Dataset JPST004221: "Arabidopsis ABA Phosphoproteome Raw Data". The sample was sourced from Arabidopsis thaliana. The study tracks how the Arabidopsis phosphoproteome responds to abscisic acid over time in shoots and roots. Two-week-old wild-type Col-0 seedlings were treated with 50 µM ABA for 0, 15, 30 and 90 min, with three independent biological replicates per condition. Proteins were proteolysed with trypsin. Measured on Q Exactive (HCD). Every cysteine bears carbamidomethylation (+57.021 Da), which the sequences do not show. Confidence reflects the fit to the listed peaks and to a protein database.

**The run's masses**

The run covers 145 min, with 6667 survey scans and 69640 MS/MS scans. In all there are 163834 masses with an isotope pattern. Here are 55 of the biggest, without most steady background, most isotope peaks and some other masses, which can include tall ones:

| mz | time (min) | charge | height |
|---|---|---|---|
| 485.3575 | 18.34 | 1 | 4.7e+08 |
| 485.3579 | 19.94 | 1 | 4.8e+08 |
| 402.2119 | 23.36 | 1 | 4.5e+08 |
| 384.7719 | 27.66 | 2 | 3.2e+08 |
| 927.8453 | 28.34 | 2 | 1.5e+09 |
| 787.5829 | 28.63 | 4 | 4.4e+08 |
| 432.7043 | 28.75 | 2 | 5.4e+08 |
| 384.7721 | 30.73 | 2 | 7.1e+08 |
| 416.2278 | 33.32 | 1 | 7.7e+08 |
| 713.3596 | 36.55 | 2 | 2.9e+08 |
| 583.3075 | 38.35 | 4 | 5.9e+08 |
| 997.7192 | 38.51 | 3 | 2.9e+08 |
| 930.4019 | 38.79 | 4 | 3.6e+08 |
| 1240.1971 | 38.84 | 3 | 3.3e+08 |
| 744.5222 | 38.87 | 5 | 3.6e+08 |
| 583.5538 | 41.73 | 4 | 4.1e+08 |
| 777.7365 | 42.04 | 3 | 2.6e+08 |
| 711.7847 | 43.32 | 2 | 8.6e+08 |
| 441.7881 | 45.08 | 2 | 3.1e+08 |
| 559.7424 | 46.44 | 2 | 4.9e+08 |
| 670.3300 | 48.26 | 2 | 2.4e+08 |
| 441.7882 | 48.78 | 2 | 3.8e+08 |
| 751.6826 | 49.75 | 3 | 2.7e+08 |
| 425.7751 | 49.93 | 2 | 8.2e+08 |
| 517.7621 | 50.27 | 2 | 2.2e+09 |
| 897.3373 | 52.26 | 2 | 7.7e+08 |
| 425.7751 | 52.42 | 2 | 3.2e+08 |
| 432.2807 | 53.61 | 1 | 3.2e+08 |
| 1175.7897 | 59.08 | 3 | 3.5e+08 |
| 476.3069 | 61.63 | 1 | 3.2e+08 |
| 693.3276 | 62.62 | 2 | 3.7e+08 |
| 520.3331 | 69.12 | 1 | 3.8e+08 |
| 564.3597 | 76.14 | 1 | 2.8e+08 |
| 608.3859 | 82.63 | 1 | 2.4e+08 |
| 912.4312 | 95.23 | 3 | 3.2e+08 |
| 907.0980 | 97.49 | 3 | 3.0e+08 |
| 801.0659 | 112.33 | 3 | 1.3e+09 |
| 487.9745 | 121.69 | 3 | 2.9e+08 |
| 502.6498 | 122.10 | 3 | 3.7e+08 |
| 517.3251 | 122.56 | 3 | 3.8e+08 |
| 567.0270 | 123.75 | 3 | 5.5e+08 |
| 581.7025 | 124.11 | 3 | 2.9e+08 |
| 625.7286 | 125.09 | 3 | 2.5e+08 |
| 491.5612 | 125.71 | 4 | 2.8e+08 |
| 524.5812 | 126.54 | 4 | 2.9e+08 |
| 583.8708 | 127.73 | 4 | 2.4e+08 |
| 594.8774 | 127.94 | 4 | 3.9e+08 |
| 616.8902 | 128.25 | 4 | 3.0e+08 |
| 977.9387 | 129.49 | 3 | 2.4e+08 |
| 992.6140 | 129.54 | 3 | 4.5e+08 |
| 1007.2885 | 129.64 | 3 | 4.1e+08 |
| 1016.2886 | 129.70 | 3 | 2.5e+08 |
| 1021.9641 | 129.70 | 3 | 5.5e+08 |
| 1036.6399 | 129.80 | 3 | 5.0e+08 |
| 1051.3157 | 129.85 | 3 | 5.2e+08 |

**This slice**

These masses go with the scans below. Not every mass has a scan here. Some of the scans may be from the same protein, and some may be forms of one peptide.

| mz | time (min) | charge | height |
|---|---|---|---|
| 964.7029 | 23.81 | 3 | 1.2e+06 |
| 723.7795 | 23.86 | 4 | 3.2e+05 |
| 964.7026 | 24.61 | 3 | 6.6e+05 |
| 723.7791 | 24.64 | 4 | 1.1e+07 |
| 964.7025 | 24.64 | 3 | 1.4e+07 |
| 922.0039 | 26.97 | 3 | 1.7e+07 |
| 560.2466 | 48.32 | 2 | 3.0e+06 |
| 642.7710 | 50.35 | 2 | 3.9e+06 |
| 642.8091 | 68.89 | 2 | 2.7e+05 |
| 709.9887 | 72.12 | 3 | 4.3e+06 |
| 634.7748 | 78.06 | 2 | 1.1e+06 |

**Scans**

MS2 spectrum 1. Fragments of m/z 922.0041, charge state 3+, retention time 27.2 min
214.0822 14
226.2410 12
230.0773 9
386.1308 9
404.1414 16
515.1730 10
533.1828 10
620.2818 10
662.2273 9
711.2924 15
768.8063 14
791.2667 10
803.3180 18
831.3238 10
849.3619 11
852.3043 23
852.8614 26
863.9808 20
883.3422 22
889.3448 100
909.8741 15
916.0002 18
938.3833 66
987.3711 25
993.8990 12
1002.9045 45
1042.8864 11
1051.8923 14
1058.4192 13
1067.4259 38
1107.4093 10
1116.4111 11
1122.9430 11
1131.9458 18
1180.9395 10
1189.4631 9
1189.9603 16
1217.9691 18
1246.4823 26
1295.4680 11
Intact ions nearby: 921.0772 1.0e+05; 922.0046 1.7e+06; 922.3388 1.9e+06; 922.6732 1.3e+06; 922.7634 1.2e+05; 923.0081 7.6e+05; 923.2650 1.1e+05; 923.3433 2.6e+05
Assignments: {"849.3619": "y7", "711.2924": "y12++", "768.8063": "y13++", "852.3043": "y14++", "987.3711": "y17++", "1051.8923": "y18++", "1116.4111": "y19++", "1180.9395": "y20++", "863.9808": "y23+++", "404.1414": "b5", "533.1828": "b6", "662.2273": "b7", "791.2667": "b8", "803.3180": "y14-H3PO4++", "909.8741": "y16-H3PO4++", "938.3833": "y17-H3PO4++", "1002.9045": "y18-H3PO4++", "1042.8864": "y18-H2O++", "1067.4259": "y19-H3PO4++", "1107.4093": "y19-H2O++", "1131.9458": "y20-H3PO4++", "1189.4631": "y21-H3PO4++", "1217.9691": "y22-H3PO4++", "214.0822": "b3-H2O", "386.1308": "b5-H2O", "515.1730": "b6-H2O", "889.3448": "p-H3PO4+++", "916.0002": "p-H2O+++", "230.0773": "internal-GGD", "1189.9603": "y21-H3PO4++ isotope"}
Putative peptide: SSGGDEEEGNVS[+79.9663]DRGDEDEEEEASR
Est. probability: 99%

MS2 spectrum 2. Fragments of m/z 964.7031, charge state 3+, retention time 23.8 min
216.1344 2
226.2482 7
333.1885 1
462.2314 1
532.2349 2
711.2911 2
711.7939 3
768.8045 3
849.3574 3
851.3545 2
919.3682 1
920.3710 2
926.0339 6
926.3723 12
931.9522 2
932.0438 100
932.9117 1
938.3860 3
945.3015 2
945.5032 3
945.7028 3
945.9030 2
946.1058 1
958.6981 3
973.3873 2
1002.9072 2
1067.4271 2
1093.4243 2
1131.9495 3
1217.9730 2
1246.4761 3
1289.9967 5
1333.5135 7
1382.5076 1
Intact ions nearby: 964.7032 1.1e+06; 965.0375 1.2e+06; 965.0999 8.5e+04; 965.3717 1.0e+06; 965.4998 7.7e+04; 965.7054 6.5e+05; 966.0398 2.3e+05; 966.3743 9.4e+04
Compared with scan 1, this peptide measures about 128.10 Da heavier. Recurring here: that scan's y7, y12++ and y13++. Shifted by that mass: scan 1's b5 to 532.2349 (b6 here), b8 to 919.3682 (b9 here).
Assignments: {"333.1885": "y3", "462.2314": "y4", "849.3574": "y7", "1093.4243": "y9", "711.2911": "y12++", "768.8045": "y13++", "1382.5076": "y25++", "216.1344": "b2", "532.2349": "b6", "919.3682": "b9", "938.3860": "y17-H3PO4++", "1002.9072": "y18-H3PO4++", "1067.4271": "y19-H3PO4++", "1131.9495": "y20-H3PO4++", "1217.9730": "y22-H3PO4++", "1246.4761": "y23-H3PO4++", "1289.9967": "y24-H3PO4++", "1333.5135": "y25-H3PO4++", "851.3545": "b17-H3PO4++", "973.3873": "b19-H3PO4++", "932.0438": "p-H3PO4+++", "958.6981": "p-H2O+++", "711.7939": "y12++ isotope"}
Putative peptide: KSSGGDEEEGNVS[+79.9663]DRGDEDEEEEASR
Est. probability: 99%

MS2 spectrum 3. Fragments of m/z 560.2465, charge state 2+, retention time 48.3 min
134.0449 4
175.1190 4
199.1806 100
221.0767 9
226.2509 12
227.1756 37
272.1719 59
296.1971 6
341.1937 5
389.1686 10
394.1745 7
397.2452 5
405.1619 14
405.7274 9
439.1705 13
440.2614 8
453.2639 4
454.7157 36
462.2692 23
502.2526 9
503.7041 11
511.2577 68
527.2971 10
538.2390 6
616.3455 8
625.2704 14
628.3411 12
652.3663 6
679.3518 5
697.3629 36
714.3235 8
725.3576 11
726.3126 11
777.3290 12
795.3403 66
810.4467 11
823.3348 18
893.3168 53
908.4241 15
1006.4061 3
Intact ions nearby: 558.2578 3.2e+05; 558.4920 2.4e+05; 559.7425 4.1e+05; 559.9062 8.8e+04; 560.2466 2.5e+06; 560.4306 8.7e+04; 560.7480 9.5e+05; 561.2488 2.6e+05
Assignments: {"175.1190": "y1", "272.1719": "y2", "439.1705": "y3", "538.2390": "y4", "625.2704": "y5", "726.3126": "y6", "893.3168": "y7", "1006.4061": "y8", "503.7041": "y8++", "227.1756": "b2", "394.1745": "b3", "341.1937": "y3-H3PO4", "440.2614": "y4-H3PO4", "527.2971": "y5-H3PO4", "628.3411": "y6-H3PO4", "795.3403": "y7-H3PO4", "908.4241": "y8-H3PO4", "454.7157": "y8-H3PO4++", "296.1971": "b3-H3PO4", "397.2452": "b4-H3PO4", "199.1806": "a2", "511.2577": "p-H3PO4++"}
Putative peptide: IIS[+79.9663]TSVS[+79.9663]PR
Est. probability: 99%

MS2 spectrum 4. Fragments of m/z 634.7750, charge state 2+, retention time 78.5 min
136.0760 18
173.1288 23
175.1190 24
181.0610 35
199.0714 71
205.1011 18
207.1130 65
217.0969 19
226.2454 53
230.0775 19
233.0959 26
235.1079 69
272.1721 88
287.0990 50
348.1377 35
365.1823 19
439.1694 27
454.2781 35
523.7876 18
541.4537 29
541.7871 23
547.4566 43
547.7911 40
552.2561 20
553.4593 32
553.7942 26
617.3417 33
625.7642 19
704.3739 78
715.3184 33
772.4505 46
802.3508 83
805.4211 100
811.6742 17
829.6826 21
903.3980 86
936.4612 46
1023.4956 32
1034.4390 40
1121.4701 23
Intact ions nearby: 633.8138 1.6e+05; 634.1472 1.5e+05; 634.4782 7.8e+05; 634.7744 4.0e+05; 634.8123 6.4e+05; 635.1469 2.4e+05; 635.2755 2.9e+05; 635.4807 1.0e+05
Assignments: {"175.1190": "y1", "272.1721": "y2", "439.1694": "y3", "552.2561": "y4", "715.3184": "y5", "802.3508": "y6", "903.3980": "y7", "1034.4390": "y8", "1121.4701": "y9", "235.1079": "b2", "454.2781": "y4-H3PO4", "617.3417": "y5-H3PO4", "704.3739": "y6-H3PO4", "805.4211": "y7-H3PO4", "936.4612": "y8-H3PO4", "1023.4956": "y9-H3PO4", "217.0969": "b2-H2O", "348.1377": "b3-H2O", "207.1130": "a2", "625.7642": "p-H2O++", "205.1011": "internal-MT-CO", "233.0959": "internal-MT", "136.0760": "imm Y"}
Putative peptide: FSMTSYIS[+79.9663]PR
Est. probability: 99%

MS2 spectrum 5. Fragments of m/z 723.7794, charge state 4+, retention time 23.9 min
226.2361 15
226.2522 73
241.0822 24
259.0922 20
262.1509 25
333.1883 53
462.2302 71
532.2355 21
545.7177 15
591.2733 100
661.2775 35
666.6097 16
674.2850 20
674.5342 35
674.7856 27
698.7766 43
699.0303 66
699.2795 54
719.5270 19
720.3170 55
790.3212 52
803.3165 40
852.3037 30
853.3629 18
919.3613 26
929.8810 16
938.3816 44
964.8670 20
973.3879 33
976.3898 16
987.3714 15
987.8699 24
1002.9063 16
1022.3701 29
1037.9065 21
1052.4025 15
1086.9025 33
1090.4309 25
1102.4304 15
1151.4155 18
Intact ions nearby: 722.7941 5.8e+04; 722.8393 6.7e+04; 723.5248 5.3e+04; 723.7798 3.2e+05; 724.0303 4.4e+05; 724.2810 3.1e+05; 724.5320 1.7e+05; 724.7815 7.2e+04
Same neutral mass as scan 2, at another charge and at about the same time. Shared peaks include scan 2's b6, b9, y3 and y4.
Assignments: {"262.1509": "y2", "333.1883": "y3", "462.2302": "y4", "591.2733": "y5", "720.3170": "y6", "852.3037": "y14++", "987.3714": "y17++", "532.2355": "b6", "661.2775": "b7", "790.3212": "b8", "919.3613": "b9", "976.3898": "b10", "1090.4309": "b11", "545.7177": "b11++", "964.8670": "b18++", "1022.3701": "b19++", "1086.9025": "b20++", "1151.4155": "b21++", "803.3165": "y14-H3PO4++", "938.3816": "y17-H3PO4++", "1002.9063": "y18-H3PO4++", "973.3879": "b19-H3PO4++", "1037.9065": "b20-H3PO4++", "1102.4304": "b21-H3PO4++", "699.2795": "p-H3PO4++++", "719.5270": "p-NH3++++", "241.0822": "internal-EE-H2O", "259.0922": "internal-EE", "987.8699": "y17++ isotope"}
Putative peptide: KSSGGDEEEGNVS[+79.9663]DRGDEDEEEEASR
Est. probability: 99%

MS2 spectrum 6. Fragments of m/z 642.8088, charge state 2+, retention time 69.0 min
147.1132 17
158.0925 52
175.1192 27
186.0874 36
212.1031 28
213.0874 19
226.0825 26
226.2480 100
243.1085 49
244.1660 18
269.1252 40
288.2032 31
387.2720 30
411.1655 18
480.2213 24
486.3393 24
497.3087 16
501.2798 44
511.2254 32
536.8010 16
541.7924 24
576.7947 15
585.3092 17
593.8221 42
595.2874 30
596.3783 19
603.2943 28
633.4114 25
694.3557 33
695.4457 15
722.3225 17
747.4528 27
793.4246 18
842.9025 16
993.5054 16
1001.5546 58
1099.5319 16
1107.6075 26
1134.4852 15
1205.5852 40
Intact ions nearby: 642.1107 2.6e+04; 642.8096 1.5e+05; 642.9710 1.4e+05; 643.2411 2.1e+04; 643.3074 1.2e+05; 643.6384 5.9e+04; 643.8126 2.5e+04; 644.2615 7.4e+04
Assignments: {"175.1192": "y1", "288.2032": "y2", "387.2720": "y3", "486.3393": "y4", "633.4114": "y5", "747.4528": "y6", "1099.5319": "y9", "186.0874": "b2", "243.1085": "b3", "1001.5546": "y9-H3PO4", "501.2798": "y9-H3PO4++", "536.8010": "y10-H3PO4++", "226.0825": "b3-NH3", "158.0925": "a2", "593.8221": "p-H3PO4++"}
Putative peptide: NAGS[+79.9663]QNFVVLR
Est. probability: 99%

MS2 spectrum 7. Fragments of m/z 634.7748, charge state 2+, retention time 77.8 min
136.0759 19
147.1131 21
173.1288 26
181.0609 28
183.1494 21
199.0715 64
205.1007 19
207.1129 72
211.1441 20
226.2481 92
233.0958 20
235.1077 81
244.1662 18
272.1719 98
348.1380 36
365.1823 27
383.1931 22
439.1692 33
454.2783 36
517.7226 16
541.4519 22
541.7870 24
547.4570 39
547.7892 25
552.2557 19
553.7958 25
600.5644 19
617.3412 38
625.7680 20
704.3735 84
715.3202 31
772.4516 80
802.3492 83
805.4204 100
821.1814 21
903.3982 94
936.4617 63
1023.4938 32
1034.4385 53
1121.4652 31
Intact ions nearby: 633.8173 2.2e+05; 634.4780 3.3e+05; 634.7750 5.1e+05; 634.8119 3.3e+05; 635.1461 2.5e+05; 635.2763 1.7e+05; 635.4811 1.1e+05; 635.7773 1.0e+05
The same precursor as scan 4. Recurring here: that scan's y2, y3, y4, y5, y6, y7, y8 and y9.
Assignments: {"272.1719": "y2", "439.1692": "y3", "552.2557": "y4", "715.3202": "y5", "802.3492": "y6", "903.3982": "y7", "1034.4385": "y8", "517.7226": "y8++", "1121.4652": "y9", "235.1077": "b2", "454.2783": "y4-H3PO4", "617.3412": "y5-H3PO4", "704.3735": "y6-H3PO4", "805.4204": "y7-H3PO4", "936.4617": "y8-H3PO4", "1023.4938": "y9-H3PO4", "348.1380": "b3-H2O", "207.1129": "a2", "625.7680": "p-H2O++", "205.1007": "internal-MT-CO", "233.0958": "internal-MT", "136.0759": "imm Y"}
Putative peptide: FSMTSYIS[+79.9663]PR
Est. probability: 99%

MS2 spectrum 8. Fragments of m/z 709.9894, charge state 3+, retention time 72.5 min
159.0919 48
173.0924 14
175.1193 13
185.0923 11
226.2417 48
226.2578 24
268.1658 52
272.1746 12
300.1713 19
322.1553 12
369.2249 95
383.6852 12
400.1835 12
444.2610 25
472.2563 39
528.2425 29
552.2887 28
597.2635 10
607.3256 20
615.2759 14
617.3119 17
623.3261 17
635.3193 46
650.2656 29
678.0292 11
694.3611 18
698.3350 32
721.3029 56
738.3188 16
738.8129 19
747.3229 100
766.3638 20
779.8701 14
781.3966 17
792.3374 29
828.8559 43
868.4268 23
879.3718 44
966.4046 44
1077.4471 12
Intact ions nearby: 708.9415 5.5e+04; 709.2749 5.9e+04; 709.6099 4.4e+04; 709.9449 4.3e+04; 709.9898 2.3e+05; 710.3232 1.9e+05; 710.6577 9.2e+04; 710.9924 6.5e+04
Assignments: {"175.1193": "y1", "272.1746": "y2", "369.2249": "y3", "650.2656": "y5", "721.3029": "y6", "792.3374": "y7", "879.3718": "y8", "966.4046": "y9", "747.3229": "y14++", "828.8559": "y15++", "173.0924": "b2", "472.2563": "b4", "635.3193": "b5", "552.2887": "y5-H3PO4", "623.3261": "y6-H3PO4", "694.3611": "y7-H3PO4", "781.3966": "y8-H3PO4", "868.4268": "y9-H3PO4", "1077.4471": "y10-NH3", "698.3350": "y14-H3PO4++", "738.3188": "y14-H2O++", "738.8129": "y14-NH3++", "779.8701": "y15-H3PO4++", "268.1658": "b3-H2O", "617.3119": "b5-H2O", "444.2610": "a4", "607.3256": "a5", "185.0923": "internal-PS", "300.1713": "internal-LW", "400.1835": "internal-PSSQ", "528.2425": "internal-PSSQQ", "615.2759": "internal-PSSQQS", "159.0919": "imm W"}
Putative peptide: ATLWYPSSQQSSAANS[+79.9663]PPR
Est. probability: 99%

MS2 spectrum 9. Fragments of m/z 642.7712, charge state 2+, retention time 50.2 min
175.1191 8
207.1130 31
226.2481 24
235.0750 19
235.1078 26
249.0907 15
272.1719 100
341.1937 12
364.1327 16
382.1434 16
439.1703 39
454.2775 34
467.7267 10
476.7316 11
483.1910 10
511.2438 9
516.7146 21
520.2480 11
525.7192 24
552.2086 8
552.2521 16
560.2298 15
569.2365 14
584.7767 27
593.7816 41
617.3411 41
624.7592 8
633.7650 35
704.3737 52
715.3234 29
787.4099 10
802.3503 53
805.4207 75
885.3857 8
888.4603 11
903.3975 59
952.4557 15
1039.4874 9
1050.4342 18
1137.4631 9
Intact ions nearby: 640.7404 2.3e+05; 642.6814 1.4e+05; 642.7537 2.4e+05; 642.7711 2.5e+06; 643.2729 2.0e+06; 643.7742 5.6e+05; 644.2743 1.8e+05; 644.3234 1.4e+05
Relative to scan 4, the neutral mass is about 15.99 Da heavier. Shared peaks include that scan's b2, y1, y2, y3, y4, y5, y6 and y7. Shifted by that mass: that scan's y8 to 1050.4342, y9 to 1137.4631.
Assignments: {"175.1191": "y1", "272.1719": "y2", "439.1703": "y3", "552.2521": "y4", "715.3234": "y5", "802.3503": "y6", "903.3975": "y7", "1050.4342": "y8", "525.7192": "y8++", "1137.4631": "y9", "569.2365": "y9++", "235.1078": "b2", "382.1434": "b3", "483.1910": "b4", "341.1937": "y3-H3PO4", "454.2775": "y4-H3PO4", "617.3411": "y5-H3PO4", "704.3737": "y6-H3PO4", "805.4207": "y7-H3PO4", "885.3857": "y7-H2O", "952.4557": "y8-H3PO4", "476.7316": "y8-H3PO4++", "516.7146": "y8-H2O++", "1039.4874": "y9-H3PO4", "520.2480": "y9-H3PO4++", "560.2298": "y9-H2O++", "364.1327": "b3-H2O", "552.2086": "b5-H2O", "207.1130": "a2", "593.7816": "p-H3PO4++", "633.7650": "p-H2O++", "235.0750": "internal-SM[+15.9949]", "249.0907": "internal-M[+15.9949]T"}
Putative peptide: FSM[+15.9949]TSYIS[+79.9663]PR
Est. probability: 99%

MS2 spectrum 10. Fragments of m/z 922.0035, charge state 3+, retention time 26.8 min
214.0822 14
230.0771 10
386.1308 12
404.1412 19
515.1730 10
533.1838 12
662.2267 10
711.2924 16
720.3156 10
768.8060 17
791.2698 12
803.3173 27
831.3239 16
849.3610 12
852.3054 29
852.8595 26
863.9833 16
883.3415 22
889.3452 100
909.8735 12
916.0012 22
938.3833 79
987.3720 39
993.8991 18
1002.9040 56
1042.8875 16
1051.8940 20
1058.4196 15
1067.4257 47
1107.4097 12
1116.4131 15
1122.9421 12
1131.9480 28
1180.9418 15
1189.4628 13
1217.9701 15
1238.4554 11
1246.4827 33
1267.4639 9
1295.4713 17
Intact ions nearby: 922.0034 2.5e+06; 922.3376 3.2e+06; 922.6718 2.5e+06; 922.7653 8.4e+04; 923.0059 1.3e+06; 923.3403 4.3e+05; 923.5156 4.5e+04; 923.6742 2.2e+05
The same precursor as scan 1 and at about the same time. Recurring here: scan 1's y12++, y13++, y14++, y17++, y18++, y19++, y20++ and y23+++.
Assignments: {"720.3156": "y6", "849.3610": "y7", "711.2924": "y12++", "768.8060": "y13++", "852.3054": "y14++", "987.3720": "y17++", "1051.8940": "y18++", "1116.4131": "y19++", "1180.9418": "y20++", "1238.4554": "y21++", "863.9833": "y23+++", "404.1412": "b5", "533.1838": "b6", "662.2267": "b7", "791.2698": "b8", "803.3173": "y14-H3PO4++", "852.8595": "y15-H3PO4++", "909.8735": "y16-H3PO4++", "938.3833": "y17-H3PO4++", "1002.9040": "y18-H3PO4++", "1042.8875": "y18-H2O++", "1067.4257": "y19-H3PO4++", "1107.4097": "y19-H2O++", "1131.9480": "y20-H3PO4++", "1189.4628": "y21-H3PO4++", "1217.9701": "y22-H3PO4++", "214.0822": "b3-H2O", "386.1308": "b5-H2O", "515.1730": "b6-H2O", "889.3452": "p-H3PO4+++", "916.0012": "p-H2O+++", "230.0771": "internal-GGD"}
Putative peptide: SSGGDEEEGNVS[+79.9663]DRGDEDEEEEASR
Est. probability: 99%

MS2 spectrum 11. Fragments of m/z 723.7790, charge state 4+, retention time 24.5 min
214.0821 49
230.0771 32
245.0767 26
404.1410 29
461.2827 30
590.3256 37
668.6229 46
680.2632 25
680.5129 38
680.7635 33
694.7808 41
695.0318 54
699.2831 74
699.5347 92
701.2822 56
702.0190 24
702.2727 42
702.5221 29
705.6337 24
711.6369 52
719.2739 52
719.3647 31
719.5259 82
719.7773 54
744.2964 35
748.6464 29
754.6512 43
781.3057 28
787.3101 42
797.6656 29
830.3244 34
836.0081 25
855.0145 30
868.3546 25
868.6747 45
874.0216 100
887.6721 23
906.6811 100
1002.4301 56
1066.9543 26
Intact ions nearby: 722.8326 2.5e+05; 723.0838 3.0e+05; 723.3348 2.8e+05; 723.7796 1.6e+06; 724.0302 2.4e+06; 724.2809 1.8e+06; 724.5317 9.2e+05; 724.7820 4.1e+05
Assignments: {"461.2827": "y4", "590.3256": "y5", "719.3647": "y6", "701.2822": "y18+++", "744.2964": "y19+++", "787.3101": "y20+++", "830.3244": "y21+++", "868.6747": "y22+++", "887.6721": "y23+++", "906.6811": "y24+++", "680.2632": "y24++++", "702.0190": "y25++++", "404.1410": "b5", "1002.4301": "y18-H3PO4++", "1066.9543": "y19-H3PO4++", "214.0821": "b3-H2O", "699.2831": "p-H3PO4++++", "719.2739": "p-H2O++++", "719.5259": "p-NH3++++", "230.0771": "internal-GGD", "245.0767": "internal-DE", "680.5129": "y24++++ isotope", "680.7635": "y24++++ 2nd isotope", "699.5347": "p-H3PO4++++ isotope", "702.2727": "y25++++ isotope", "702.5221": "y25++++ 2nd isotope", "719.7773": "p-NH3++++ isotope"}
Putative peptide: SSGGDEEEGNVS[+79.9663]DRGDEDEEEEASRK
Est. probability: 90%

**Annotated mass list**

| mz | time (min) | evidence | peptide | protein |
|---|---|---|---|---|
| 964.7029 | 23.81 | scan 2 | KSSGGDEEEGNVS[+79.9663]DRGDEDEEEEASR | RAP74 |
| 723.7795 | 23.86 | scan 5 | KSSGGDEEEGNVS[+79.9663]DRGDEDEEEEASR | RAP74 |
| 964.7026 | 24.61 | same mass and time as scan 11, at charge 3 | SSGGDEEEGNVS[+79.9663]DRGDEDEEEEASRK | RAP74 |
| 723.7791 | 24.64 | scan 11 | SSGGDEEEGNVS[+79.9663]DRGDEDEEEEASRK | RAP74 |
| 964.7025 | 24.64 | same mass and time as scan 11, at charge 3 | SSGGDEEEGNVS[+79.9663]DRGDEDEEEEASRK | RAP74 |
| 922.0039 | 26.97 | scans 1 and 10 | SSGGDEEEGNVS[+79.9663]DRGDEDEEEEASR | RAP74 |
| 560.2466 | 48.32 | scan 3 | IIS[+79.9663]TSVS[+79.9663]PR | hypothetical protein (A0A178W1A5) |
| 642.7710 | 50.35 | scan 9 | FSM[+15.9949]TSYIS[+79.9663]PR | hypothetical protein (A0A178W1A5) |
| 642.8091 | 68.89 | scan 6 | NAGS[+79.9663]QNFVVLR | RAP74 |
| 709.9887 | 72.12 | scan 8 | ATLWYPSSQQSSAANS[+79.9663]PPR | hypothetical protein (A0A178W1A5) |
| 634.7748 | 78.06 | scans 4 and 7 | FSMTSYIS[+79.9663]PR | hypothetical protein (A0A178W1A5) |

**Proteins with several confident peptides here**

- Scans 1, 2, 5, 6, 10 and 11: 4 peptides of Transcription initiation factor IIF subunit alpha (RAP74, Q9SU25). These scans cover residues 225-251 and 531-541 of its 649 residues.
- Scans 3, 4, 7, 8 and 9: 3 peptides of hypothetical protein (At1g16520, A0A178W1A5). These scans cover residues 184-193, 202-210 and 230-248 of its 325 residues.